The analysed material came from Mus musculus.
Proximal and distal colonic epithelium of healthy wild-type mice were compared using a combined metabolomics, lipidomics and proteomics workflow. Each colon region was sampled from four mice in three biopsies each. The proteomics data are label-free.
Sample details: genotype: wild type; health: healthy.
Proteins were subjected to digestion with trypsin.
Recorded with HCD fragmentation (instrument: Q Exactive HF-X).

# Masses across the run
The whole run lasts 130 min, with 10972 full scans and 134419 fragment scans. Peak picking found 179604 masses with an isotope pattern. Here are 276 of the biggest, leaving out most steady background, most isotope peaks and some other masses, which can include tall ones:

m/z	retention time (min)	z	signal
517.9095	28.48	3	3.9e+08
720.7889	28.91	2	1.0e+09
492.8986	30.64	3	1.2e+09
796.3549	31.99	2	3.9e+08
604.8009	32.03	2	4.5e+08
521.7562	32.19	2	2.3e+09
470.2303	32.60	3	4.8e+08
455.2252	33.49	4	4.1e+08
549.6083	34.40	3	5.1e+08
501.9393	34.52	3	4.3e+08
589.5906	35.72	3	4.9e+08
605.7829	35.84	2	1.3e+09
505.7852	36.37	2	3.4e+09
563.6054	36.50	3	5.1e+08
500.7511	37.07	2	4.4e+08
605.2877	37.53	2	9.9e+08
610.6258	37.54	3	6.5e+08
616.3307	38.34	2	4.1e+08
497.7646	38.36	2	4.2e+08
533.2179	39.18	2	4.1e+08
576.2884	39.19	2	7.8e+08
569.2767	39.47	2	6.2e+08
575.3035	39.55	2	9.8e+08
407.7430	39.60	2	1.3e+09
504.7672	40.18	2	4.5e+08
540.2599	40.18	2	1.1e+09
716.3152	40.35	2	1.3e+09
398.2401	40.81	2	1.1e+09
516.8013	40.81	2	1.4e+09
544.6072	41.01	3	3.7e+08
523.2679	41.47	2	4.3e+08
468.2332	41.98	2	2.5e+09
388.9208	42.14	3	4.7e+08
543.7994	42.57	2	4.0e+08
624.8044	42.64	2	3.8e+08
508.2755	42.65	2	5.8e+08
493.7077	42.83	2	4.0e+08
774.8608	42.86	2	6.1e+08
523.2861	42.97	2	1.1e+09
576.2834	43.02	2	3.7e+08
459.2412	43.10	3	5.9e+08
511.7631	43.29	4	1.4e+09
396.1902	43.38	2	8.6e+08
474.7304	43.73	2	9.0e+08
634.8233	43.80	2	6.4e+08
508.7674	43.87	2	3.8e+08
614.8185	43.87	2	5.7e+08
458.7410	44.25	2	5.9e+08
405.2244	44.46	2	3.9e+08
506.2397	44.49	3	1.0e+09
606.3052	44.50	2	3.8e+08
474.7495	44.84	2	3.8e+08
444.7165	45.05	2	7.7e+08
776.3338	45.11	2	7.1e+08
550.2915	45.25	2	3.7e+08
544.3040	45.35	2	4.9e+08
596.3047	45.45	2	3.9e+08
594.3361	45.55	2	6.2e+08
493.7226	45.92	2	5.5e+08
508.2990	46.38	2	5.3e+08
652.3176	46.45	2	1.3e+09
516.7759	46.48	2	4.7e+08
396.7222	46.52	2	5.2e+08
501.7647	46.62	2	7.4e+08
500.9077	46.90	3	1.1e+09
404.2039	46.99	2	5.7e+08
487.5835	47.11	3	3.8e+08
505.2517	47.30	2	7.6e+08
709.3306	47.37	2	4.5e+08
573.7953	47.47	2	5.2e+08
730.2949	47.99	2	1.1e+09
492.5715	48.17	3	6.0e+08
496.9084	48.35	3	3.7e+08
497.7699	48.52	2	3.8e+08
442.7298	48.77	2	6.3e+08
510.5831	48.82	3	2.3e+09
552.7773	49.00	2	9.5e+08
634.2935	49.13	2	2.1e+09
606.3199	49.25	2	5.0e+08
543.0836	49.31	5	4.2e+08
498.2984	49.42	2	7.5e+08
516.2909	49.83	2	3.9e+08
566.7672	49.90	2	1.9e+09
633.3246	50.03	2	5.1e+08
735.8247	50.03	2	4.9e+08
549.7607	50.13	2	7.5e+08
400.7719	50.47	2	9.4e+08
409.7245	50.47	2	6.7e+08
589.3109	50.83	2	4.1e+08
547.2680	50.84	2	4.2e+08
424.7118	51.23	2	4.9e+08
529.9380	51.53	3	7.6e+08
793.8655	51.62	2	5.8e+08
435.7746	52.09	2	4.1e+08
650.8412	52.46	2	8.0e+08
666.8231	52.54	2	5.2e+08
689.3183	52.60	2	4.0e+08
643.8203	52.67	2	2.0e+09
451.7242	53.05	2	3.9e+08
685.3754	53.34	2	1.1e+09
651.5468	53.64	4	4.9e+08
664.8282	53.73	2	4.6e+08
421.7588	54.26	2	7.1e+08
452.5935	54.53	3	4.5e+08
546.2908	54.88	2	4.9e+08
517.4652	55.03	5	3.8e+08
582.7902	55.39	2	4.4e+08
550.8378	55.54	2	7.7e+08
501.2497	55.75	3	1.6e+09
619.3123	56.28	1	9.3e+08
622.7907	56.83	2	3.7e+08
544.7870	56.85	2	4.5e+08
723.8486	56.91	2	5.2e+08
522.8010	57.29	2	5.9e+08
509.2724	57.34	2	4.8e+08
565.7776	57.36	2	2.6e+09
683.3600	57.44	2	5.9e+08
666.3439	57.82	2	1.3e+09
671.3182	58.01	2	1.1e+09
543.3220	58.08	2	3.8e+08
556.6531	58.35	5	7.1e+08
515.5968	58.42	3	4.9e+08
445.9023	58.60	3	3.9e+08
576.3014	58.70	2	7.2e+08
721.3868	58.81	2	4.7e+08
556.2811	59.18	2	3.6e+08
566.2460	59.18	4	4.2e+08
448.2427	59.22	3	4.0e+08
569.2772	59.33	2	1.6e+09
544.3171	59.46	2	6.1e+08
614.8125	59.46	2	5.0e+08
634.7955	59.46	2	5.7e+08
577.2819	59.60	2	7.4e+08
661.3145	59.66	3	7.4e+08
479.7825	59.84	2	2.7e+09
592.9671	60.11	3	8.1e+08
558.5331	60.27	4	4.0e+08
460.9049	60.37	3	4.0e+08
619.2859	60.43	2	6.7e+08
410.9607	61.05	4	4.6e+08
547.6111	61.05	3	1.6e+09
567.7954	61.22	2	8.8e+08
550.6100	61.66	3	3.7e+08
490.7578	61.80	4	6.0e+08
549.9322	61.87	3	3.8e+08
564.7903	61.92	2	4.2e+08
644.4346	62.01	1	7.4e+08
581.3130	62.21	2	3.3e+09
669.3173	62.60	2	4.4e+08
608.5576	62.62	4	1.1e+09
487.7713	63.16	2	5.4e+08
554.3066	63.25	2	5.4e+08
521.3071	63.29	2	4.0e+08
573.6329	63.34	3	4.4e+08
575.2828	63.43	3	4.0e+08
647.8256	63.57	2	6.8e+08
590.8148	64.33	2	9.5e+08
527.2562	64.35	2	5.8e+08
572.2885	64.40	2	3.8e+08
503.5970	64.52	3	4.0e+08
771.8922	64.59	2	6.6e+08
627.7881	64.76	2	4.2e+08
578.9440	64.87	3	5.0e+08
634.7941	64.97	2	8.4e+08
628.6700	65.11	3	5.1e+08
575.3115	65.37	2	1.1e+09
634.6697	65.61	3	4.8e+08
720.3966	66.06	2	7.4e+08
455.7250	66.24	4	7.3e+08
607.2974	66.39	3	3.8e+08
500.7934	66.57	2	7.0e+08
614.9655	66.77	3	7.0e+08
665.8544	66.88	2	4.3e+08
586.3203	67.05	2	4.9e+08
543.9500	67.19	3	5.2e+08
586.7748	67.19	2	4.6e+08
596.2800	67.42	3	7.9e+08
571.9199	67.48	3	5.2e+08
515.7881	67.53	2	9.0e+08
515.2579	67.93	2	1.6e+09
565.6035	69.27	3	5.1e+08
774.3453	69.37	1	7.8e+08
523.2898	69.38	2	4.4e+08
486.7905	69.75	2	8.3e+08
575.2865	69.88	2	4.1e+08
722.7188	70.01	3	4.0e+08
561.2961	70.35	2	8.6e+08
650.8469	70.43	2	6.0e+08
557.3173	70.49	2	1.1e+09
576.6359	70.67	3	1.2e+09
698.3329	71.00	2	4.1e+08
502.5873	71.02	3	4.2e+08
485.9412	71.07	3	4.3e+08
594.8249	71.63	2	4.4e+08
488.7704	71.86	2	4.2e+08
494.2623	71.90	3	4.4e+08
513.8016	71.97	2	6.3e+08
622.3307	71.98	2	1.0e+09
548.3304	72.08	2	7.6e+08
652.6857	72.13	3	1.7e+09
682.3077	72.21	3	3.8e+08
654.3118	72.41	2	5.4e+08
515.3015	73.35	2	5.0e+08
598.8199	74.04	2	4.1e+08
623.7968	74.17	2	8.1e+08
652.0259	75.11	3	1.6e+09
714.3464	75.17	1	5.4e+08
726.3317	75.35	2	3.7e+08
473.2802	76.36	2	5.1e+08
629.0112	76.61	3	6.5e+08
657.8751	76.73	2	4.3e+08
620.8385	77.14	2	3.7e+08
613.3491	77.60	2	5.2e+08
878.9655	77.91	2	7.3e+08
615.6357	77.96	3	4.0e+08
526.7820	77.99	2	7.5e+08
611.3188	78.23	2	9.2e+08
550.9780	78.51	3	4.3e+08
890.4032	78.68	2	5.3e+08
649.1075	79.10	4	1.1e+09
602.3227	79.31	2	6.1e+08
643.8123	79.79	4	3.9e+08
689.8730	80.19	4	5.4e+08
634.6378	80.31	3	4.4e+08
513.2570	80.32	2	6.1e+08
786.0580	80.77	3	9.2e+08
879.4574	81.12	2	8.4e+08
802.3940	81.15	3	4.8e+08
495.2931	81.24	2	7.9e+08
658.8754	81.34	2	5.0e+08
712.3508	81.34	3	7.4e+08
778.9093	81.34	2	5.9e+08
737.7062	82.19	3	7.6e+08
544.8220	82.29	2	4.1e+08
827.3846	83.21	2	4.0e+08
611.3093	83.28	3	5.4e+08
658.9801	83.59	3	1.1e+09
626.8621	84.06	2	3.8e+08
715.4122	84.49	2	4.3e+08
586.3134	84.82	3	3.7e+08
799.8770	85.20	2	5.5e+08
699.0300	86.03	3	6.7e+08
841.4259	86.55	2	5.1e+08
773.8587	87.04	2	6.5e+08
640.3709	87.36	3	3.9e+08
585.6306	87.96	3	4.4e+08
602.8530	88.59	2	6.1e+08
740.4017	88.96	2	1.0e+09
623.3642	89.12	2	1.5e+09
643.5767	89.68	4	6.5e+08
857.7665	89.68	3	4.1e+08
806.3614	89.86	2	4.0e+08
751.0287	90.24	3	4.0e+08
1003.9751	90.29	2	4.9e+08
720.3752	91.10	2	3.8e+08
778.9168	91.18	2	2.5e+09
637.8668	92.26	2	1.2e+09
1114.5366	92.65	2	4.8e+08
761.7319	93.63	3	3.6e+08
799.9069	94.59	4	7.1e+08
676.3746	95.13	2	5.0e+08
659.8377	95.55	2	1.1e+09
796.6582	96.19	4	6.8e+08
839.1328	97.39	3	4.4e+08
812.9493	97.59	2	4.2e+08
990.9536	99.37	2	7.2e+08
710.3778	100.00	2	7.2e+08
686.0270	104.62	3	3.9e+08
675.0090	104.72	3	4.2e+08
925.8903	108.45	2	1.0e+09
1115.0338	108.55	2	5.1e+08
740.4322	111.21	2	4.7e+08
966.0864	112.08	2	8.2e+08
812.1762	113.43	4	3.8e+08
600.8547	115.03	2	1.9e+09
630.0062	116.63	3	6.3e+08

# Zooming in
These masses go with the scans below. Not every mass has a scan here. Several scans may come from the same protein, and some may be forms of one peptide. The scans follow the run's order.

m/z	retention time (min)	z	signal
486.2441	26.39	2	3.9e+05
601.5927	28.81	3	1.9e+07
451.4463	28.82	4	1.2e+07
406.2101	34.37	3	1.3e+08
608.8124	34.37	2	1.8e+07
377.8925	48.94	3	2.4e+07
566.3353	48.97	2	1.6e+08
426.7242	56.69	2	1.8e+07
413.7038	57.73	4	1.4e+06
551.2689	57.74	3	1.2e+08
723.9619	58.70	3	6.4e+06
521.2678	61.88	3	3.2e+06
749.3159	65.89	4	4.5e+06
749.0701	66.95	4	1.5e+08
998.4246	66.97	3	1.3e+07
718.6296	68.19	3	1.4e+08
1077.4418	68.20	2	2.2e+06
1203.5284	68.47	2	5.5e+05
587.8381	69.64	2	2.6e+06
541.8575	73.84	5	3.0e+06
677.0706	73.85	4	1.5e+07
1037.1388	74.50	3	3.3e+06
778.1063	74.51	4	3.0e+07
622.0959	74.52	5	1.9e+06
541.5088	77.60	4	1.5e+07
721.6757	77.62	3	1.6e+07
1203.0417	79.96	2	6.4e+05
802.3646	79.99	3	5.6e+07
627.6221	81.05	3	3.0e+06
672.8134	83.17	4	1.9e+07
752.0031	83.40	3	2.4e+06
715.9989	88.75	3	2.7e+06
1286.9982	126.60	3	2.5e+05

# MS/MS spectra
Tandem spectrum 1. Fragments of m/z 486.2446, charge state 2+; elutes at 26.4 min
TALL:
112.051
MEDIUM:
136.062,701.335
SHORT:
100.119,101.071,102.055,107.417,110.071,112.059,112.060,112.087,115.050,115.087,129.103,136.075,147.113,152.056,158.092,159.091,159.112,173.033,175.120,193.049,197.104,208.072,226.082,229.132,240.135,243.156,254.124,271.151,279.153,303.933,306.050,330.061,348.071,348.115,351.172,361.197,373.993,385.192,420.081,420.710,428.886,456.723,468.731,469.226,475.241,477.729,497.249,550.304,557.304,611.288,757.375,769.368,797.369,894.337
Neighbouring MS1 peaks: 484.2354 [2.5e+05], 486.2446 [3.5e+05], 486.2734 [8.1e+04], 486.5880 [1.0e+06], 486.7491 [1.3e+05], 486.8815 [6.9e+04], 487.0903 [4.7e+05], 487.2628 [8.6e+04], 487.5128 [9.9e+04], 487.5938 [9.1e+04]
Shortlist: {"GGRPENWR": "high"}
Source protein: Mucin-2 (Muc2, Q80Z19)
Labelled peaks:
* 102.055 = E immonium
* 112.087 = R-NH3 immonium
* 115.050 = b2
* 158.092 = y1-NH3
* 159.091 = W immonium
* 175.120 = y1
* 243.156 = a3
* 254.124 = b3-NH3
* 271.151 = b3
* 351.172 = y5++
* 361.197 = y2
* 420.710 = y6-NH3++
* 475.241 = y3
* 477.729 = precursor-NH3++
* 497.249 = b5
* 611.288 = b6
* 701.335 = y5
* 769.368 = a7
* 797.369 = b7

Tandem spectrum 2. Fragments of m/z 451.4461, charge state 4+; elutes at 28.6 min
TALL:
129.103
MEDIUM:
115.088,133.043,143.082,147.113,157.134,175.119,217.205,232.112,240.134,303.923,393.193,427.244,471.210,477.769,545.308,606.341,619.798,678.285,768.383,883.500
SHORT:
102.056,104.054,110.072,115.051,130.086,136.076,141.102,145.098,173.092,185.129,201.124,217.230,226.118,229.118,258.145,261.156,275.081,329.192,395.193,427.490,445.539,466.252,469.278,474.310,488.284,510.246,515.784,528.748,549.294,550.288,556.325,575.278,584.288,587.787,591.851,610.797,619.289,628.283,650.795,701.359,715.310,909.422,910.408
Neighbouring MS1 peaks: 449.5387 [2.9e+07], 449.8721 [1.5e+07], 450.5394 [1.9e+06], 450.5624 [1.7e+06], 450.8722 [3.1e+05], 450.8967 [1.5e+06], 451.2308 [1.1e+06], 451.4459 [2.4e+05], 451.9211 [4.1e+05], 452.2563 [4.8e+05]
Shortlist: {"GGC(+57.02)VEEDKC(+57.02)PC(+57.02)IHNK": "high"}
Source protein: Mucin-2 (Muc2, Q80Z19)
Labelled peaks:
* 102.056 = E immonium
* 110.072 = H immonium
* 115.051 = b2
* 129.103 = y1-H2O
* 130.086 = y1-NH3
* 133.043 = C(cam) immonium
* 147.113 = y1
* 261.156 = y2
* 275.081 = b3
* 650.795 = y10++
* 715.310 = y11++
* 768.383 = y6

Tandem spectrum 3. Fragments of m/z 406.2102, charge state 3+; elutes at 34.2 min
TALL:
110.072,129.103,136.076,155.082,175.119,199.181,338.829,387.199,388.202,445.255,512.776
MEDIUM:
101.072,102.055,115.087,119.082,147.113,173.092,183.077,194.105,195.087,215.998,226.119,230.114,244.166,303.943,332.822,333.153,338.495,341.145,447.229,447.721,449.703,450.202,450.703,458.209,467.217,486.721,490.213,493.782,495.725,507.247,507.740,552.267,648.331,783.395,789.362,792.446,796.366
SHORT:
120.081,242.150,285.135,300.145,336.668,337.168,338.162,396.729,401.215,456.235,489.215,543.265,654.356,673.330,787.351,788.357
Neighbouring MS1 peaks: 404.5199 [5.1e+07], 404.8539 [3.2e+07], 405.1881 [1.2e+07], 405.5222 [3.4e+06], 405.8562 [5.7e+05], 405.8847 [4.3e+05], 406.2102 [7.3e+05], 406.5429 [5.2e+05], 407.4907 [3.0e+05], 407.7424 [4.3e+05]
Shortlist: {"LIGHTC(+57.02)QYPK": "very high"}
Source protein: Mucin-2 (Muc2, Q80Z19)
Labelled peaks:
* 101.072 = Q immonium
* 110.072 = H immonium
* 129.103 = y1-H2O
* 136.076 = Y immonium
* 147.113 = y1
* 199.181 = a2
* 244.166 = y2
* 458.209 = y7-H2O++
* 467.217 = y7++
* 486.721 = y8-H2O++
* 495.725 = y8++
* 543.265 = y9-H2O++
* 552.267 = y9++
* 796.366 = y6

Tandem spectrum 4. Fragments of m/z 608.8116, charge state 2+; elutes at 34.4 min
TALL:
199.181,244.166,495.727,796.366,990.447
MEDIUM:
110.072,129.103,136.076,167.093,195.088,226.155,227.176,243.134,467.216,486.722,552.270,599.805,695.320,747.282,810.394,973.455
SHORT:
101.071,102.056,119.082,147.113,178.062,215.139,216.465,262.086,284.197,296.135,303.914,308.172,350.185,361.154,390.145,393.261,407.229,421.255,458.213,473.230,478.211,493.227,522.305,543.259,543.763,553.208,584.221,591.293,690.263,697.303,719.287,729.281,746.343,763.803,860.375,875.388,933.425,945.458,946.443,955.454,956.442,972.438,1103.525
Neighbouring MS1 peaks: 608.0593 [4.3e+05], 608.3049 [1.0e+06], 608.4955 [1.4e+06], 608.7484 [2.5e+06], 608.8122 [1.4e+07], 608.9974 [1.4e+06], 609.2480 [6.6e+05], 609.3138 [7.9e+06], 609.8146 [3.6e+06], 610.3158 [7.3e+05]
The same neutral mass as scan 3, in a different charge state and at about the same time. Recurring here: scan 3's y1, y2, y6, y7++, y8++ and y9++.
Shortlist: {"LIGHTC(+57.02)QYPK": "very high"}
Source protein: Mucin-2 (Muc2, Q80Z19)
Labelled peaks:
* 101.071 = Q immonium
* 110.072 = H immonium
* 129.103 = y1-H2O
* 136.076 = Y immonium
* 147.113 = y1
* 167.093 = internal-GH-CO
* 195.088 = internal-GH
* 199.181 = a2
* 226.155 = y2-H2O
* 227.176 = b2
* 244.166 = y2
* 262.086 = internal-TC(+57.02)
* 284.197 = b3
* 296.135 = internal-GHT
* 308.172 = internal-IGH
* 390.145 = internal-TC(+57.02)Q
* 393.261 = a4
* 407.229 = y3
* 421.255 = b4
* 458.213 = y7-H2O++
* 467.216 = y7++
* 486.722 = y8-H2O++
* 495.727 = y8++
* 522.305 = b5
* 543.259 = y9-H2O++
* 543.763 = y9-H2O++ isotope
* 552.270 = y9++
* 553.208 = internal-TC(+57.02)QY
* 599.805 = precursor-H2O++
* 695.320 = y5
* 796.366 = y6
* 810.394 = b7
* 933.425 = y7
* 945.458 = a8
* 955.454 = b8-H2O
* 972.438 = y8-H2O
* 973.455 = b8
* 990.447 = y8
* 1103.525 = y9

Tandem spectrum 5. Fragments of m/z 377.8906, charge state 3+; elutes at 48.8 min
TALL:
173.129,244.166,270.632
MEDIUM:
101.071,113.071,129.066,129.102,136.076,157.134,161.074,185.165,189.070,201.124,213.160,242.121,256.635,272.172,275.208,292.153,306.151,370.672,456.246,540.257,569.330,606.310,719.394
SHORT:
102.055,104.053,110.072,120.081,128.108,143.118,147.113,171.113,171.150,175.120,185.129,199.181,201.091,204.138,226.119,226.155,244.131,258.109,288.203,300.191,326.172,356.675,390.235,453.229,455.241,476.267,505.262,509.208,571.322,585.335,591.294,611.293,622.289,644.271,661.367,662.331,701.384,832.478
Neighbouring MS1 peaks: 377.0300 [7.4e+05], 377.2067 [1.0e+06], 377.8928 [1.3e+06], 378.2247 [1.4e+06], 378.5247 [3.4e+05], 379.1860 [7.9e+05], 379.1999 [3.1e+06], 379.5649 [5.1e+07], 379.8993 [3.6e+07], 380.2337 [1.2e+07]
Shortlist: {"TVVLLTDDKK": "high"}
Source protein: Mucin-2 (Muc2, Q80Z19)
Labelled peaks:
* 129.102 = y1-H2O
* 147.113 = y1
* 173.129 = a2
* 201.124 = b2
* 244.131 = y4-H2O++
* 275.208 = y2
* 300.191 = b3
* 390.235 = y3
* 505.262 = y4
* 606.310 = y5
* 701.384 = y6-H2O
* 719.394 = y6
* 832.478 = y7

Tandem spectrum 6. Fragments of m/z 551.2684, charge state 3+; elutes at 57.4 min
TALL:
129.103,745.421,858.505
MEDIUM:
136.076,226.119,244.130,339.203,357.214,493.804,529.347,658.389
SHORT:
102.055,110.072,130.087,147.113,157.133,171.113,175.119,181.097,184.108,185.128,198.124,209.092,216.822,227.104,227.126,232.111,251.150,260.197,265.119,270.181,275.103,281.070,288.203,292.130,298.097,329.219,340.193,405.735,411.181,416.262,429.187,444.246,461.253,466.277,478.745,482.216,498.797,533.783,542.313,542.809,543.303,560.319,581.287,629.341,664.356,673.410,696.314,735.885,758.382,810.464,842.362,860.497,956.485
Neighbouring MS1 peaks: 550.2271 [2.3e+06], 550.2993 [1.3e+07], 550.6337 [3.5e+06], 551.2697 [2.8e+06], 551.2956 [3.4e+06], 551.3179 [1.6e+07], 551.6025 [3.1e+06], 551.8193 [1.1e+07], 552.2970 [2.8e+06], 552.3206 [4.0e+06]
Shortlist: {"C(+57.02)HLAVDPTEYYKR": "very high"}
Source protein: Mucin-2 (Muc2, Q80Z19)
Labelled peaks:
* 102.055 = E immonium
* 110.072 = H immonium
* 136.076 = Y immonium
* 175.119 = y1
* 298.097 = b2
* 411.181 = b3
* 466.277 = y3
* 478.745 = y7++
* 482.216 = b4
* 581.287 = b5
* 629.341 = y4
* 696.314 = b6
* 758.382 = y5
* 956.485 = y7

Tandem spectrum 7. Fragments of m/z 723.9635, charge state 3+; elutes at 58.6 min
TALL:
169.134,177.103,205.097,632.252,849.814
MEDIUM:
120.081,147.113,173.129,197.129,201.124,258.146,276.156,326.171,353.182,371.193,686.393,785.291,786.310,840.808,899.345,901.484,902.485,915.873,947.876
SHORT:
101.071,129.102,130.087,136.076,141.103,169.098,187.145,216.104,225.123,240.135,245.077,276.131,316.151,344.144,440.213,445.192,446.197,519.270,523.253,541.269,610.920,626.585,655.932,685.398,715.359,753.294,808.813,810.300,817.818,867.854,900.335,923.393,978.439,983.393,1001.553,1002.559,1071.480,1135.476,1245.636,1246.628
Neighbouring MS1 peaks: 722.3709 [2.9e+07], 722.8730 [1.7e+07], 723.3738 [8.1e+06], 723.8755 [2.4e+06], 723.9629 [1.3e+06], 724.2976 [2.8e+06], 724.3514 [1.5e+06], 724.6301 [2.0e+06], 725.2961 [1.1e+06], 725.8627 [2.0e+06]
Shortlist: {"GFAPVEGC(+57.02)GC(+57.02)PDHTFM(+15.99)DEK": "very high"}
Source protein: Mucin-2 (Muc2, Q80Z19)
Labelled peaks:
* 120.081 = F immonium
* 129.102 = y1-H2O
* 130.087 = y1-NH3
* 141.103 = internal-AP-CO
* 147.113 = y1
* 169.098 = internal-AP
* 169.134 = internal-PV-CO
* 177.103 = a2
* 197.129 = internal-PV
* 205.097 = b2
* 245.077 = internal-DE
* 258.146 = y2-H2O
* 276.131 = b3
* 276.156 = y2
* 326.171 = internal-PVE
* 632.252 = y16+++
* 655.932 = y17+++
* 753.294 = y13-CH4SO++
* 785.291 = y13++
* 817.818 = y14-CH4SO++
* 840.808 = y14-H2O++
* 849.814 = y14++
* 899.345 = y15++
* 923.393 = y7
* 983.393 = y17++
* 1071.480 = y9-CH4SO
* 1135.476 = y9

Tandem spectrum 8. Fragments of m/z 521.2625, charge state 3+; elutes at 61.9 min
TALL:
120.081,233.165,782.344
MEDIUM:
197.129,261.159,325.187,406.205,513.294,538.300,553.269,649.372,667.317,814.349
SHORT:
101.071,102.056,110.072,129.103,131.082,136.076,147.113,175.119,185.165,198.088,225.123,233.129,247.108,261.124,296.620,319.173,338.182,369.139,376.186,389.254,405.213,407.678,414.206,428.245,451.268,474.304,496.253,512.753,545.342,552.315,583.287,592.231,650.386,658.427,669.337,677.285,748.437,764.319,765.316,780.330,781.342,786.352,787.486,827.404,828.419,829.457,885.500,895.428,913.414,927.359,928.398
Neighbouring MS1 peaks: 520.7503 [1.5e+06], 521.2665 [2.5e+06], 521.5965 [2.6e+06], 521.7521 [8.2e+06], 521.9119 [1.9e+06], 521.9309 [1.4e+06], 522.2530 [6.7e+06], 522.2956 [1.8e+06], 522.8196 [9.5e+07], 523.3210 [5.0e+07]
Shortlist: {"(-17.03)-QLEEGHHVPYITR": "very high"}
Source protein: Mucin-2 (Muc2, Q80Z19)
Labelled peaks:
* 101.071 = Q immonium
* 102.056 = E immonium
* 110.072 = H immonium
* 136.076 = Y immonium
* 175.119 = y1
* 197.129 = a2
* 225.123 = b2
* 325.187 = y5++
* 389.254 = y3
* 407.678 = b7++
* 552.315 = y4
* 649.372 = y5
* 669.337 = y11++
* 677.285 = b6
* 748.437 = y6
* 786.352 = a7
* 814.349 = b7
* 885.500 = y7
* 913.414 = b8

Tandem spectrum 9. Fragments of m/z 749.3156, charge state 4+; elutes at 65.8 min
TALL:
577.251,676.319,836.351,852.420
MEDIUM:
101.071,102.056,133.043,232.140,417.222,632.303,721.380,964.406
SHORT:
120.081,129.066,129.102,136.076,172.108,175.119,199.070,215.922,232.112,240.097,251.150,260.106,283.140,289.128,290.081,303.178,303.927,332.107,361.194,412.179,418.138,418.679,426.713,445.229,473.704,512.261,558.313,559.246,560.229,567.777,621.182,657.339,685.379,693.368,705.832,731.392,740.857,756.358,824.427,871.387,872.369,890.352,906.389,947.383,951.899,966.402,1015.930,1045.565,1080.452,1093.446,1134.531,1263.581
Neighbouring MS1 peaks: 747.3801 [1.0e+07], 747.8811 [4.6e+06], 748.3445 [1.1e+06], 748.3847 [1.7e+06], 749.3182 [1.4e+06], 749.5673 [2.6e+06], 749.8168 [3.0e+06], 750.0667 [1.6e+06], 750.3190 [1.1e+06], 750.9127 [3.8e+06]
Shortlist: {"LHGHLYMPGQEFTN(+0.98)DC(+57.02)EQC(+57.02)VC(+57.02)NAGR": "high"}
Source protein: Mucin-2 (Muc2, Q80Z19)
Labelled peaks:
* 101.071 = Q immonium
* 102.056 = E immonium
* 120.081 = F immonium
* 129.066 = internal-AG
* 133.043 = C(cam) immonium
* 136.076 = Y immonium
* 175.119 = y1
* 232.112 = internal-C(+57.02)V-CO
* 232.140 = y2
* 251.150 = b2
* 260.106 = internal-C(+57.02)V
* 283.140 = internal-PGQ
* 289.128 = y5++
* 290.081 = internal-C(+57.02)E
* 303.178 = y3
* 332.107 = internal-TN(+0.98)D
* 361.194 = b6++
* 417.222 = y4
* 418.138 = internal-C(+57.02)EQ
* 418.679 = y7++
* 426.713 = b7++
* 445.229 = b4
* 558.313 = b5
* 560.229 = y5-NH3
* 567.777 = b10++
* 577.251 = y5
* 632.303 = b11++
* 676.319 = y6
* 705.832 = b12++
* 721.380 = b6
* 756.358 = b13++
* 824.427 = a7
* 836.351 = y7
* 852.420 = b7
* 871.387 = b15++
* 947.383 = y8-NH3
* 964.406 = y8
* 1015.930 = b17++
* 1093.446 = y9
* 1263.581 = b11

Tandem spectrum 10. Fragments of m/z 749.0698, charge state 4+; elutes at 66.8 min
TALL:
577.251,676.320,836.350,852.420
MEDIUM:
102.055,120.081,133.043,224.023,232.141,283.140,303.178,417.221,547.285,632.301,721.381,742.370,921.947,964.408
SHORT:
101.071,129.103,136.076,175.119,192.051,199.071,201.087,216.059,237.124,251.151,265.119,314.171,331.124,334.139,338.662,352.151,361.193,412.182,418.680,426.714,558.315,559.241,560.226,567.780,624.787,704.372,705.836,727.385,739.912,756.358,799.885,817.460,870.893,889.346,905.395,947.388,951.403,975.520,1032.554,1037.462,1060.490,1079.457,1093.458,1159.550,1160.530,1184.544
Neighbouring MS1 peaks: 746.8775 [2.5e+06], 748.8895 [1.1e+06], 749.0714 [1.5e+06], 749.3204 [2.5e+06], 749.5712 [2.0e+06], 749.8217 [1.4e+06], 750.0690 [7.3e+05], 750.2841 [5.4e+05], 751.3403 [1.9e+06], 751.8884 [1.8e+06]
Against scan 9, this peptide measures about 0.98 Da lighter. Shared peaks include scan 9's y3, y4, y5, y6, y7, y7++, y8 and y9. Shifted by that mass, divided by the ion's charge: that scan's b15++ to 870.893.
Shortlist: {"LHGHLYMPGQEFTNDC(+57.02)EQC(+57.02)VC(+57.02)NAGR": "very high"}
Source protein: Mucin-2 (Muc2, Q80Z19)
Labelled peaks:
* 101.071 = Q immonium
* 102.055 = E immonium
* 120.081 = F immonium
* 133.043 = C(cam) immonium
* 136.076 = Y immonium
* 175.119 = y1
* 232.141 = y2
* 251.151 = b2
* 283.140 = internal-PGQ
* 303.178 = y3
* 331.124 = internal-TND
* 338.662 = y6++
* 361.193 = b6++
* 412.182 = internal-PGQE
* 417.221 = y4
* 418.680 = y7++
* 426.714 = b7++
* 558.315 = b5
* 560.226 = y5-NH3
* 567.780 = b10++
* 577.251 = y5
* 632.301 = b11++
* 676.320 = y6
* 705.836 = b12++
* 721.381 = b6
* 756.358 = b13++
* 836.350 = y7
* 852.420 = b7
* 870.893 = b15++
* 947.388 = y8-NH3
* 964.408 = y8
* 1079.457 = b18++
* 1093.458 = y9

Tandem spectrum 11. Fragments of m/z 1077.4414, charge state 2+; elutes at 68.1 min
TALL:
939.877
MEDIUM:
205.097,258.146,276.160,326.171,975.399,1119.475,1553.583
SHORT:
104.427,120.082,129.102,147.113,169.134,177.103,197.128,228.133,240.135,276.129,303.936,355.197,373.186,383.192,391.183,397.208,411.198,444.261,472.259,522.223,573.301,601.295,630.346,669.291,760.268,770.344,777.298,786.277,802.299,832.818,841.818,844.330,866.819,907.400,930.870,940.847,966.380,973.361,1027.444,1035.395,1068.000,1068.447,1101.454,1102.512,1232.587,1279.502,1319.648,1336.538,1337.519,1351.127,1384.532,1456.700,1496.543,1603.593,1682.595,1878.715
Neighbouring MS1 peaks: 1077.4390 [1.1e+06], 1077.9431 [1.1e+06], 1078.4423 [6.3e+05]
Relative to scan 7, this peptide measures about 16.00 Da lighter. The peaks in common include scan 7's b2, y1 and y2. Shifted by that mass, divided by the ion's charge: that scan's y7 to 907.400, y9 to 1119.475, y13++ to 777.298, y14++ to 841.818, y17++ to 975.399.
Shortlist: {"GFAPVEGC(+57.02)GC(+57.02)PDHTFMDEK": "very high"}
Source protein: Mucin-2 (Muc2, Q80Z19)
Labelled peaks:
* 120.082 = F immonium
* 129.102 = y1-H2O
* 147.113 = y1
* 169.134 = internal-PV-CO
* 177.103 = a2
* 197.128 = internal-PV
* 205.097 = b2
* 258.146 = y2-H2O
* 276.160 = y2
* 326.171 = internal-PVE
* 373.186 = b4
* 383.192 = internal-PVEG
* 391.183 = y3
* 397.208 = internal-APVE
* 444.261 = a5
* 472.259 = b5
* 522.223 = y4
* 573.301 = a6
* 601.295 = b6
* 669.291 = y5
* 770.344 = y6
* 777.298 = y13++
* 832.818 = y14-H2O++
* 841.818 = y14++
* 907.400 = y7
* 930.870 = b17-H2O++
* 939.877 = b17++
* 966.380 = y17-H2O++
* 975.399 = y17++
* 1035.395 = b10
* 1068.447 = precursor-H2O++
* 1101.454 = y9-H2O
* 1119.475 = y9
* 1279.502 = y10
* 1336.538 = y11
* 1384.532 = b13
* 1496.543 = y12
* 1553.583 = y13
* 1682.595 = y14
* 1878.715 = b17

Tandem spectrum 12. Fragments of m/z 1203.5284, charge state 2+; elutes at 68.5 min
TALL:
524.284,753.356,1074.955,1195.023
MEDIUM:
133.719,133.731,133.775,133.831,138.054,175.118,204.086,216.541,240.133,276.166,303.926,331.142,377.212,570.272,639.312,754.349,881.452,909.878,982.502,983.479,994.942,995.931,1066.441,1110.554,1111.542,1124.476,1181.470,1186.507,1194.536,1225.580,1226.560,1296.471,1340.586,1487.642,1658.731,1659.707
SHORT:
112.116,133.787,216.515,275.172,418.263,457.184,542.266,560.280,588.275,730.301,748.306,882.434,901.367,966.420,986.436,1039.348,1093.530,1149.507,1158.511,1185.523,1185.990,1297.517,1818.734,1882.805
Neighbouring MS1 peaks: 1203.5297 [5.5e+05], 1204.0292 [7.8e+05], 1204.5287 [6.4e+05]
Shortlist: {"GTVC(+57.02)GLC(+57.02)GNFDDQTKNDFTTR": "very high"}
Source protein: Mucin-2 (Muc2, Q80Z19)
Labelled peaks:
* 175.118 = y1
* 240.133 = b3-H2O
* 276.166 = y2
* 331.142 = internal-C(+57.02)GL
* 377.212 = y3
* 457.184 = b5-H2O
* 524.284 = y4
* 570.272 = b6-H2O
* 588.275 = b6
* 639.312 = y5
* 730.301 = b7-H2O
* 748.306 = b7
* 753.356 = y6
* 881.452 = y7
* 901.367 = b9-H2O
* 909.878 = y15++
* 966.420 = y16++
* 982.502 = y8
* 986.436 = y17-NH3++
* 994.942 = y17++
* 1066.441 = b10
* 1074.955 = y18++
* 1093.530 = y9-NH3
* 1110.554 = y9
* 1124.476 = y19++
* 1181.470 = b11
* 1194.536 = precursor-H2O++
* 1195.023 = precursor-NH3++
* 1225.580 = y10
* 1340.586 = y11
* 1658.731 = y14
* 1882.805 = b17

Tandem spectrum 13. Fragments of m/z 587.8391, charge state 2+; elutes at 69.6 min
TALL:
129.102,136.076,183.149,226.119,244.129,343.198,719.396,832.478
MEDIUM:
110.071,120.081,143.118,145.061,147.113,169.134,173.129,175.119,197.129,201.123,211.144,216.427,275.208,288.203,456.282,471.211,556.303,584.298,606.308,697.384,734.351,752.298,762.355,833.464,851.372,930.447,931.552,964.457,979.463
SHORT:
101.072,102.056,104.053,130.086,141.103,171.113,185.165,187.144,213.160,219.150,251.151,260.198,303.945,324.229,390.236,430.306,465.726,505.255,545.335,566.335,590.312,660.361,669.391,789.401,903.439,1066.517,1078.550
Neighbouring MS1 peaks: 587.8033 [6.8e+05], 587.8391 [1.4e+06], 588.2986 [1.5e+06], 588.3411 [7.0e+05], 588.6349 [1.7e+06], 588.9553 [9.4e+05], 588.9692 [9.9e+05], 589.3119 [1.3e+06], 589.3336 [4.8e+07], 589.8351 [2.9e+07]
Compared with scan 5, the neutral mass is about 43.01 Da heavier. The peaks in common include scan 5's y1, y2, y3, y5, y6 and y7. Moved by the same mass: that scan's b2 to 244.129, b3 to 343.198.
Shortlist: {"(+43.01)-TVVLLTDDKK": "high"}
Source protein: Mucin-2 (Muc2, Q80Z19)
Labelled peaks:
* 129.102 = y1-H2O
* 130.086 = y1-NH3
* 145.061 = b1
* 147.113 = y1
* 226.119 = b2-H2O
* 244.129 = b2
* 275.208 = y2
* 343.198 = b3
* 390.236 = y3
* 456.282 = b4
* 606.308 = y5
* 719.396 = y6
* 832.478 = y7
* 931.552 = y8

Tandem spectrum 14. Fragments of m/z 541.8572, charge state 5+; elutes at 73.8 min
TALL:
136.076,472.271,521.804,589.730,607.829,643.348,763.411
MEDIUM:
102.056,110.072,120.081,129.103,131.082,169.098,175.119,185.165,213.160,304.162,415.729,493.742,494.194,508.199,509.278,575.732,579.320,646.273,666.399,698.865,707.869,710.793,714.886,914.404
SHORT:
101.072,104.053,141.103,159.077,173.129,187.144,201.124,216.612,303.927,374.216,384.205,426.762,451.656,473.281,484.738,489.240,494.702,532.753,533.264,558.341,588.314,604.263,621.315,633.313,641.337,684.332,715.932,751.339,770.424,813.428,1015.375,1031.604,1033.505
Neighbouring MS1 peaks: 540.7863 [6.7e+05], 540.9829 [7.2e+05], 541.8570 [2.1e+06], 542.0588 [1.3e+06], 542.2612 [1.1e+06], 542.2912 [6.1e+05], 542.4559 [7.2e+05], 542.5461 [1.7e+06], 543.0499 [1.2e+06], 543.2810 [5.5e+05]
Shortlist: {"C(+57.02)SC(+57.02)YHHGLYLEAGDVILRQEER": "very high"}
Source protein: Mucin-2 (Muc2, Q80Z19)
Labelled peaks:
* 101.072 = Q immonium
* 102.056 = E immonium
* 110.072 = H immonium
* 136.076 = Y immonium
* 175.119 = y1
* 185.165 = internal-VI-CO
* 213.160 = internal-VI
* 304.162 = y2
* 415.729 = y6++
* 451.656 = b7++
* 472.271 = y7++
* 508.199 = b8++
* 521.804 = y8++
* 579.320 = y9++
* 589.730 = b9++
* 607.829 = y10++
* 643.348 = y11++
* 646.273 = b10++
* 698.865 = y12-H2O++
* 707.869 = y12++
* 710.793 = b11++
* 813.428 = y6-NH3

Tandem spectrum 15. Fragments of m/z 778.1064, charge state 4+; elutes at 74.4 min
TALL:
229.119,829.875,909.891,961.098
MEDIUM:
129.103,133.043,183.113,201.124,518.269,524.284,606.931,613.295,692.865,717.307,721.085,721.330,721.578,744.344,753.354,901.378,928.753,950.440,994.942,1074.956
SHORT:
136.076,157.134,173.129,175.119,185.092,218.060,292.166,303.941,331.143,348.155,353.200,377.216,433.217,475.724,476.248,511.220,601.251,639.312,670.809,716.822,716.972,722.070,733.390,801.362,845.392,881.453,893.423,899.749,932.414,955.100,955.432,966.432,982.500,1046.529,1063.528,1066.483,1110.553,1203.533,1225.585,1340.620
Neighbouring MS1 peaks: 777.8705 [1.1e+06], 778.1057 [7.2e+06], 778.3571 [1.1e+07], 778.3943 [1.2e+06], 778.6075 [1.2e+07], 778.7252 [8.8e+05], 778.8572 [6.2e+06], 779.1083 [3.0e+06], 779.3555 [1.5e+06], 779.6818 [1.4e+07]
Relative to scan 12, this peptide measures about 703.35 Da heavier. The peaks in common include that scan's y7, y8, y9, y10, y15++, y16++, y17++ and y18++.
Shortlist: {"LDPSYKGTVC(+57.02)GLC(+57.02)GNFDDQTKNDFTTR": "very high"}
Source protein: Mucin-2 (Muc2, Q80Z19)
Labelled peaks:
* 133.043 = C(cam) immonium
* 136.076 = Y immonium
* 175.119 = y1
* 185.092 = internal-PS
* 201.124 = a2
* 218.060 = internal-C(+57.02)G
* 229.119 = b2
* 292.166 = internal-YK
* 331.143 = internal-C(+57.02)GL
* 348.155 = internal-PSY
* 377.216 = y3
* 476.248 = internal-PSYK
* 524.284 = y4
* 606.931 = y15+++
* 613.295 = y10++
* 639.312 = y5
* 670.809 = y11++
* 716.972 = y18+++
* 717.307 = y18+++ isotope
* 744.344 = y12++
* 753.354 = y6
* 801.362 = y13++
* 829.875 = y14++
* 845.392 = y22+++
* 881.453 = y7
* 899.749 = y23+++
* 901.378 = y15-NH3++
* 909.891 = y15++
* 928.753 = y24+++
* 961.098 = y25+++
* 966.432 = y16++
* 982.500 = y8
* 994.942 = y17++
* 1074.956 = y18++
* 1110.553 = y9
* 1203.533 = y21++
* 1225.585 = y10
* 1340.620 = y11

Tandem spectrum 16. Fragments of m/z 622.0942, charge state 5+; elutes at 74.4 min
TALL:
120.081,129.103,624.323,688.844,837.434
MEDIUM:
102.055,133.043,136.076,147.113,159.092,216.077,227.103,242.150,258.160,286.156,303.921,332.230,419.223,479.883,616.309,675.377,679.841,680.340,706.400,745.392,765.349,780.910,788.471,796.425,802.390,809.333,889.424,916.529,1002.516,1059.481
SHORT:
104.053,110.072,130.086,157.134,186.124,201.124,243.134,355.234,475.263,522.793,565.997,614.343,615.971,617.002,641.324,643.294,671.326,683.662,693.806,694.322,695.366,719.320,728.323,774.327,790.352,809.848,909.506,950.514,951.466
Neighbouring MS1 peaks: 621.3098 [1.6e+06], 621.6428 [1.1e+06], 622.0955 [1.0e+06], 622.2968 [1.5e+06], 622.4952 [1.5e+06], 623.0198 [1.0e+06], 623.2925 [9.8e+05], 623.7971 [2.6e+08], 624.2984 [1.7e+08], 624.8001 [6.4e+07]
Shortlist: {"WVC(+57.02)KDLPC(+57.02)PETC(+57.02)ALEGGSHITTFDGKK": "very high"}
Source protein: Mucin-2 (Muc2, Q80Z19)
Labelled peaks:
* 102.055 = E immonium
* 110.072 = H immonium
* 120.081 = F immonium
* 129.103 = y1-H2O
* 130.086 = y1-NH3
* 133.043 = C(cam) immonium
* 147.113 = y1
* 159.092 = W immonium
* 186.124 = internal-GK
* 227.103 = internal-PE
* 243.134 = internal-LE
* 258.160 = a2
* 286.156 = b2
* 332.230 = y3
* 624.323 = y12++
* 643.294 = b10++
* 679.841 = y13-H2O++
* 680.340 = y13-NH3++
* 688.844 = y13++
* 693.806 = b11++
* 695.366 = y6
* 745.392 = y14++
* 780.910 = y15++
* 796.425 = y7
* 802.390 = b6
* 809.333 = b13++
* 909.506 = y8
* 1059.481 = b8

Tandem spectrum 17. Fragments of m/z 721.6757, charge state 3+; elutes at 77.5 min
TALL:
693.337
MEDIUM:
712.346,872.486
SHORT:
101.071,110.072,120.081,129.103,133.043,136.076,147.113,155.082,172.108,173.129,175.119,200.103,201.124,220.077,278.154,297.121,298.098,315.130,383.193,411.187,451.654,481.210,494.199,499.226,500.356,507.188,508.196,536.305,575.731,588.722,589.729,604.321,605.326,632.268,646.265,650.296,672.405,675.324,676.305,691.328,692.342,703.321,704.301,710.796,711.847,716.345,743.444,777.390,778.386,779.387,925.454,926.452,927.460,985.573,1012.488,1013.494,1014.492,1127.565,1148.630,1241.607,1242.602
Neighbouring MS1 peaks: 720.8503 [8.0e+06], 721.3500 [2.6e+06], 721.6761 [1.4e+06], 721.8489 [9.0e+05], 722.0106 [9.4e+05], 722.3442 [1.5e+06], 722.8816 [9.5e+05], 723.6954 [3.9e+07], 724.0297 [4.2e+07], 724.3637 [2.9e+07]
Against scan 14, this peptide measures about 542.24 Da lighter. The peaks in common include scan 14's b7++, b8++, b9++, b10++, b11++ and y1.
Shortlist: {"C(+57.02)SC(+57.02)YHHGLYLEAGDVILR": "high"}
Source protein: Mucin-2 (Muc2, Q80Z19)
Labelled peaks:
* 110.072 = H immonium
* 133.043 = a1
* 136.076 = Y immonium
* 175.119 = y1
* 220.077 = a2
* 451.654 = b7++
* 500.356 = y4
* 508.196 = b8++
* 589.729 = b9++
* 646.265 = b10++
* 672.405 = y6
* 710.796 = b11++
* 743.444 = y7
* 872.486 = y8
* 985.573 = y9
* 1148.630 = y10

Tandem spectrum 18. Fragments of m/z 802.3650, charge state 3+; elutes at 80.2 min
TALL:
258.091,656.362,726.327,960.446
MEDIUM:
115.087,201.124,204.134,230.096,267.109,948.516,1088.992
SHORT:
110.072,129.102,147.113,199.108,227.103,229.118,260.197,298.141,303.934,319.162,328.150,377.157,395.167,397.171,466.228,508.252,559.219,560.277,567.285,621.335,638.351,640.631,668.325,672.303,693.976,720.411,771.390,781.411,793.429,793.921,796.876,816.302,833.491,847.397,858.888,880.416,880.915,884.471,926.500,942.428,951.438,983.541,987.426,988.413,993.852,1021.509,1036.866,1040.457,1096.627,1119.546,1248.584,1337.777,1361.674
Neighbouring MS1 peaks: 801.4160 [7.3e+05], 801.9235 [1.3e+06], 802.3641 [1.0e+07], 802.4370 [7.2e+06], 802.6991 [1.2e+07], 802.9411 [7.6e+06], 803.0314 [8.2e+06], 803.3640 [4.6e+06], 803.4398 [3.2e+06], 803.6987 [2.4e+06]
Shortlist: {"DLPC(+57.02)PETC(+57.02)ALEGGSHITTFDGK": "very high"}
Source protein: Mucin-2 (Muc2, Q80Z19)
Labelled peaks:
* 110.072 = H immonium
* 129.102 = y1-H2O
* 147.113 = y1
* 201.124 = a2
* 204.134 = y2
* 229.118 = b2
* 319.162 = y3
* 328.150 = internal-PET
* 466.228 = y4
* 559.219 = internal-PETC(+57.02)A
* 560.277 = y11++
* 668.325 = y6
* 672.303 = internal-PETC(+57.02)AL
* 693.976 = y19+++
* 726.327 = y20+++
* 781.411 = y7
* 796.876 = y15++
* 847.397 = y16++
* 951.438 = y18-H2O++
* 960.446 = y18++
* 1040.457 = y19++
* 1088.992 = y20++
* 1119.546 = y11
* 1248.584 = y12
* 1361.674 = y13

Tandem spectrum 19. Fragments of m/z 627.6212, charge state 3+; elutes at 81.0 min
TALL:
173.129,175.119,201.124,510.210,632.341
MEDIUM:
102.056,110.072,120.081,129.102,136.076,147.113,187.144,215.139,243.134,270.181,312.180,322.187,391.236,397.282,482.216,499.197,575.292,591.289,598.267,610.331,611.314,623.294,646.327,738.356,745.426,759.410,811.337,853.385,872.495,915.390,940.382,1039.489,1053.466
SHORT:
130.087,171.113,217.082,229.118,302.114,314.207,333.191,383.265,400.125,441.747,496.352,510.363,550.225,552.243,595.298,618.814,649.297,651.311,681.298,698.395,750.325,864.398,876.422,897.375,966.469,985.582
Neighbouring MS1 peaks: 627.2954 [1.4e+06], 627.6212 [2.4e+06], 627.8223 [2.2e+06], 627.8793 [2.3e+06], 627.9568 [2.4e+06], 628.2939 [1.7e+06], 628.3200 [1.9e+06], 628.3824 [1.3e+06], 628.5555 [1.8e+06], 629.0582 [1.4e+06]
Shortlist: {"DHM(+15.99)VVTSELDFGNSWK": "very high"}
Source protein: Mucin-2 (Muc2, Q80Z19)
Labelled peaks:
* 102.056 = E immonium
* 110.072 = H immonium
* 120.081 = F immonium
* 129.102 = y1-H2O
* 130.087 = y1-NH3
* 147.113 = y1
* 333.191 = y2
* 400.125 = b3
* 499.197 = b4
* 591.289 = y5
* 598.267 = b5
* 681.298 = b6-H2O
* 738.356 = y6
* 853.385 = y7
* 897.375 = b8-H2O
* 915.390 = b8
* 966.469 = y8
Probably co-isolated: SIIEC(+57.02)VDDFR (2+, m/z 627.30): y1 175.119, b2 201.124, b3 314.207, y2 322.187, y4 552.243, y5 651.311, y6 811.337, y7 940.382, y8 1053.466

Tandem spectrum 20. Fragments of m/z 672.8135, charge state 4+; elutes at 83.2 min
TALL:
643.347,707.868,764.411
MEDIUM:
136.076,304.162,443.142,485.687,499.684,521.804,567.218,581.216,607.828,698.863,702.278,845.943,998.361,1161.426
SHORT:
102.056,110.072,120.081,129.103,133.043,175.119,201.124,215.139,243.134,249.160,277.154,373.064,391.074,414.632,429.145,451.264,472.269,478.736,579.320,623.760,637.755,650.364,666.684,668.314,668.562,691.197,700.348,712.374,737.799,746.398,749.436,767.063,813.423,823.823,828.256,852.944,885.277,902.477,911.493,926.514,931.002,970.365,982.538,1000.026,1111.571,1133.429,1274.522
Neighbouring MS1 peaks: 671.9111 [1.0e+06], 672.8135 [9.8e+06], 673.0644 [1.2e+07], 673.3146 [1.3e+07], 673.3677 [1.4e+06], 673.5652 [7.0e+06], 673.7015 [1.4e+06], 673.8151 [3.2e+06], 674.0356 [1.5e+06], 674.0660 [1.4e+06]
Relative to scan 14, the neutral mass is about 17.02 Da lighter. Recurring here: that scan's y1, y2, y7++, y8++, y9++, y10++, y11++ and y12++. Moved by the same mass, divided by the ion's charge: that scan's b7++ to 443.142, b8++ to 499.684, b9++ to 581.216, b10++ to 637.755, b11++ to 702.278.
Shortlist: {"C(+39.99)SC(+57.02)YHHGLYLEAGDVILRQEER": "moderate"}
Source protein: Mucin-2 (Muc2, Q80Z19), if the peptide is right
Labelled peaks:
* 102.056 = E immonium
* 110.072 = H immonium
* 133.043 = C(cam) immonium
* 136.076 = Y immonium
* 175.119 = y1
* 215.139 = internal-LE-CO
* 243.134 = internal-LE
* 249.160 = internal-LY-CO
* 277.154 = internal-LY
* 304.162 = y2
* 373.064 = b3-H2O
* 391.074 = b3
* 414.632 = b6++
* 443.142 = b7++
* 472.269 = y7++
* 499.684 = b8++
* 521.804 = y8++
* 579.320 = y9++
* 581.216 = b9++
* 607.828 = y10++
* 637.755 = b10++
* 643.347 = y11++
* 666.684 = y17+++
* 668.314 = precursor-H2O++++
* 668.562 = precursor-NH3++++
* 691.197 = b5
* 698.863 = y12-H2O++
* 702.278 = b11++
* 707.868 = y12++
* 712.374 = y18+++
* 737.799 = b12++
* 764.411 = y13++
* 813.423 = y6-NH3
* 823.823 = b14++
* 828.256 = b6
* 845.943 = y14++
* 885.277 = b7
* 902.477 = y15++
* 926.514 = y7-NH3
* 931.002 = y16++
* 970.365 = a8
* 998.361 = b8
* 1133.429 = a9
* 1161.426 = b9

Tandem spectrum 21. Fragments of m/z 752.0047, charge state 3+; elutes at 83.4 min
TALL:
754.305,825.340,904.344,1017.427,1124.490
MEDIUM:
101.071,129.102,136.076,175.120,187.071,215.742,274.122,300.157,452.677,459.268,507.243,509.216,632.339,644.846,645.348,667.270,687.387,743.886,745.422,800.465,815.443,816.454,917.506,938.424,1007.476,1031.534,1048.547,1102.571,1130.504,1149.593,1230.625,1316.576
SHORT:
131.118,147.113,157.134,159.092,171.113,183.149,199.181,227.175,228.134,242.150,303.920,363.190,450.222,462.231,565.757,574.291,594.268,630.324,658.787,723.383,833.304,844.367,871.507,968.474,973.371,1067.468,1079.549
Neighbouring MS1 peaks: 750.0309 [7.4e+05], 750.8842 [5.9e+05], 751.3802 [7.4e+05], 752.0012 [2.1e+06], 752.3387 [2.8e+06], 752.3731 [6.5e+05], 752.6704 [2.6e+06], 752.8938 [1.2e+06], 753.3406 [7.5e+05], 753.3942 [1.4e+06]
Shortlist: {"SEHNDSYALLGELASC(+57.02)GSTDK": "very high"}
Source protein: Mucin-2 (Muc2, Q80Z19)
Labelled peaks:
* 129.102 = y1-H2O
* 136.076 = Y immonium
* 147.113 = y1
* 171.113 = internal-LG
* 187.071 = internal-GE
* 199.181 = internal-LL-CO
* 227.175 = internal-LL
* 300.157 = internal-LGE
* 363.190 = y3
* 450.222 = y4
* 452.677 = b8++
* 507.243 = y5
* 509.216 = b9++
* 565.757 = b10++
* 594.268 = b11++
* 658.787 = b12++
* 667.270 = y6
* 754.305 = y7
* 825.340 = y8
* 833.304 = b7
* 904.344 = b8
* 938.424 = y9
* 1017.427 = b9
* 1067.468 = y10
* 1124.490 = y11
* 1130.504 = b10
* 1316.576 = b12
Probably co-isolated: GGLQTMTALGIDTAR (2+, m/z 752.89): y1 175.120, b3 228.134, y4 462.231, y6 632.339, y7 745.422, y8 816.454, y9 917.506, y10 1048.547, y11 1149.593

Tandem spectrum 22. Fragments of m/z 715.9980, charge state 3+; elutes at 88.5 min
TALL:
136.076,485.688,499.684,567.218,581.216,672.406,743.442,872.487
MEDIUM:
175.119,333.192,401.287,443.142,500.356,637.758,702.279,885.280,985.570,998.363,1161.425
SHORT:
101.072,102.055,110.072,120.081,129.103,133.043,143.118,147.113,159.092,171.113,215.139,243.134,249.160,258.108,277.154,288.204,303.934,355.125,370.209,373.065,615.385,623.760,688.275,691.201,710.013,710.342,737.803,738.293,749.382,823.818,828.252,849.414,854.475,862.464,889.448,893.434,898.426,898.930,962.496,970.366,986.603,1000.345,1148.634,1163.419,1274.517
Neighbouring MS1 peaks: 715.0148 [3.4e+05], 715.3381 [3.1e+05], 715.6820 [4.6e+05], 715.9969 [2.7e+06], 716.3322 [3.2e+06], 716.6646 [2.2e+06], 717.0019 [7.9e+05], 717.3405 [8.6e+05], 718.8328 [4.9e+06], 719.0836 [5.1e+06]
Relative to scan 17, the neutral mass is about 17.03 Da lighter. Shared peaks include scan 17's y1, y4, y6, y7, y8, y9 and y10. Shifted by that mass, divided by the ion's charge: scan 17's b7++ to 443.142, b8++ to 499.684, b9++ to 581.216, b10++ to 637.758, b11++ to 702.279.
Shortlist: {"C(+39.99)SC(+57.02)YHHGLYLEAGDVILR": "moderate"}
Source protein: Mucin-2 (Muc2, Q80Z19), if the peptide is right
Labelled peaks:
* 102.055 = E immonium
* 110.072 = H immonium
* 133.043 = C(cam) immonium
* 136.076 = Y immonium
* 143.118 = internal-GL-CO
* 171.113 = internal-GL
* 175.119 = y1
* 215.139 = internal-LE-CO
* 243.134 = internal-LE
* 249.160 = internal-LY-CO
* 258.108 = internal-EAG
* 277.154 = internal-LY
* 288.204 = y2
* 373.065 = b3-H2O
* 401.287 = y3
* 443.142 = b7++
* 499.684 = b8++
* 500.356 = y4
* 581.216 = b9++
* 615.385 = y5
* 637.758 = b10++
* 672.406 = y6
* 691.201 = b5
* 702.279 = b11++
* 737.803 = b12++
* 743.442 = y7
* 823.818 = b14++
* 828.252 = b6
* 854.475 = y8-H2O
* 872.487 = y8
* 885.280 = b7
* 970.366 = a8
* 985.570 = y9
* 998.363 = b8
* 1148.634 = y10
* 1161.425 = b9
* 1274.517 = b10

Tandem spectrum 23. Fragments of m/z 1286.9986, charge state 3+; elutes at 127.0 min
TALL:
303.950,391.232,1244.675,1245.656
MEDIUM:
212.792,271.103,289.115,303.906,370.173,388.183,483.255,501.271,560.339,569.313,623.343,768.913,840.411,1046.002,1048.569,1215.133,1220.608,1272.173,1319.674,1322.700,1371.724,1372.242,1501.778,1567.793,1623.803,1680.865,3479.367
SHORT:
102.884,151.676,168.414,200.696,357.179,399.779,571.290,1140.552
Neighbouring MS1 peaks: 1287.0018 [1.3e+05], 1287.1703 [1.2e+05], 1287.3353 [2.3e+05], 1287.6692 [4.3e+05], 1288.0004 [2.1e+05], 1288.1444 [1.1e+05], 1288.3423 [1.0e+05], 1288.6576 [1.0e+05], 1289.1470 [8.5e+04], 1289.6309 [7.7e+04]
Shortlist: {"SGGSVLLNEMEVTLPHVAASFSIFQPSSYHIVVNTK": "low"}
Source protein: Mucin-2 (Muc2, Q80Z19), if the peptide is right
Labelled peaks:
* 271.103 = b4-H2O
* 289.115 = b4
* 357.179 = internal-LNE
* 370.173 = b5-H2O
* 388.183 = b5
* 483.255 = b6-H2O
* 501.271 = b6
* 560.339 = y5
* 840.411 = b9-NH3
* 1215.133 = y22++
* 1244.675 = y11
* 1371.724 = y25++
* 1501.778 = y27++

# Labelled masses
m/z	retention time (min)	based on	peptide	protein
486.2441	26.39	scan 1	GGRPENWR	Muc2
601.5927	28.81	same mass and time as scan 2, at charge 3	GGC(+57.02)VEEDKC(+57.02)PC(+57.02)IHNK	Muc2
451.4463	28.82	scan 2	GGC(+57.02)VEEDKC(+57.02)PC(+57.02)IHNK	Muc2
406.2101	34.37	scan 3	LIGHTC(+57.02)QYPK	Muc2
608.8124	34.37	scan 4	LIGHTC(+57.02)QYPK	Muc2
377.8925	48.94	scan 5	TVVLLTDDKK	Muc2
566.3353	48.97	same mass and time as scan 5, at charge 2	TVVLLTDDKK	Muc2
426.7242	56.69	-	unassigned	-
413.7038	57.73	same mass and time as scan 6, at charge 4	C(+57.02)HLAVDPTEYYKR	Muc2
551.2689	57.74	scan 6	C(+57.02)HLAVDPTEYYKR	Muc2
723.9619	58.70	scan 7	GFAPVEGC(+57.02)GC(+57.02)PDHTFM(+15.99)DEK	Muc2
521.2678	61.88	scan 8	(-17.03)-QLEEGHHVPYITR	Muc2
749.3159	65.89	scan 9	LHGHLYMPGQEFTN(+0.98)DC(+57.02)EQC(+57.02)VC(+57.02)NAGR	Muc2
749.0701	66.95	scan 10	LHGHLYMPGQEFTNDC(+57.02)EQC(+57.02)VC(+57.02)NAGR	Muc2
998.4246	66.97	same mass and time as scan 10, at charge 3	LHGHLYMPGQEFTNDC(+57.02)EQC(+57.02)VC(+57.02)NAGR	Muc2
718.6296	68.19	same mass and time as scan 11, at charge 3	GFAPVEGC(+57.02)GC(+57.02)PDHTFMDEK	Muc2
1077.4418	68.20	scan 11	GFAPVEGC(+57.02)GC(+57.02)PDHTFMDEK	Muc2
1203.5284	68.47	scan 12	GTVC(+57.02)GLC(+57.02)GNFDDQTKNDFTTR	Muc2
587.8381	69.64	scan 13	(+43.01)-TVVLLTDDKK	Muc2
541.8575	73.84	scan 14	C(+57.02)SC(+57.02)YHHGLYLEAGDVILRQEER	Muc2
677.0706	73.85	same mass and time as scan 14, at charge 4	C(+57.02)SC(+57.02)YHHGLYLEAGDVILRQEER	Muc2
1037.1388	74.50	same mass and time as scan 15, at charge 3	LDPSYKGTVC(+57.02)GLC(+57.02)GNFDDQTKNDFTTR	Muc2
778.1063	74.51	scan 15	LDPSYKGTVC(+57.02)GLC(+57.02)GNFDDQTKNDFTTR	Muc2
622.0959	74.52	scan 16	WVC(+57.02)KDLPC(+57.02)PETC(+57.02)ALEGGSHITTFDGKK	Muc2
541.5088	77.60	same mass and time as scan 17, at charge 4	C(+57.02)SC(+57.02)YHHGLYLEAGDVILR	Muc2
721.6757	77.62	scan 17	C(+57.02)SC(+57.02)YHHGLYLEAGDVILR	Muc2
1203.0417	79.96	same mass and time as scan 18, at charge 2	DLPC(+57.02)PETC(+57.02)ALEGGSHITTFDGK	Muc2
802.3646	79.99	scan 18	DLPC(+57.02)PETC(+57.02)ALEGGSHITTFDGK	Muc2
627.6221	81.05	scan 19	DHM(+15.99)VVTSELDFGNSWK	Muc2
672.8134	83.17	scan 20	C(+39.99)SC(+57.02)YHHGLYLEAGDVILRQEER (uncertain)	Muc2, if the peptide is right
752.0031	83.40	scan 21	SEHNDSYALLGELASC(+57.02)GSTDK	Muc2
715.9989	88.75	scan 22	C(+39.99)SC(+57.02)YHHGLYLEAGDVILR (uncertain)	Muc2, if the peptide is right
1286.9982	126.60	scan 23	SGGSVLLNEMEVTLPHVAASFSIFQPSSYHIVVNTK (uncertain)	Muc2, if the peptide is right

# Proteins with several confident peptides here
- Scans 1, 2, 3, 4, 5, 6, 7, 8, 9, 10, 11, 12, 13, 14, 15, 16, 17, 18, 19 and 21: 16 peptides of Mucin-2 (Muc2, Q80Z19). These scans cover residues 277-284, 353-404, 418-438, 444-453, 599-611, 689-707, 716-737, 752-761, 810-824, 938-950 and 978-1020 of its 4576 residues. Scans 20, 22 and 23 may belong here too.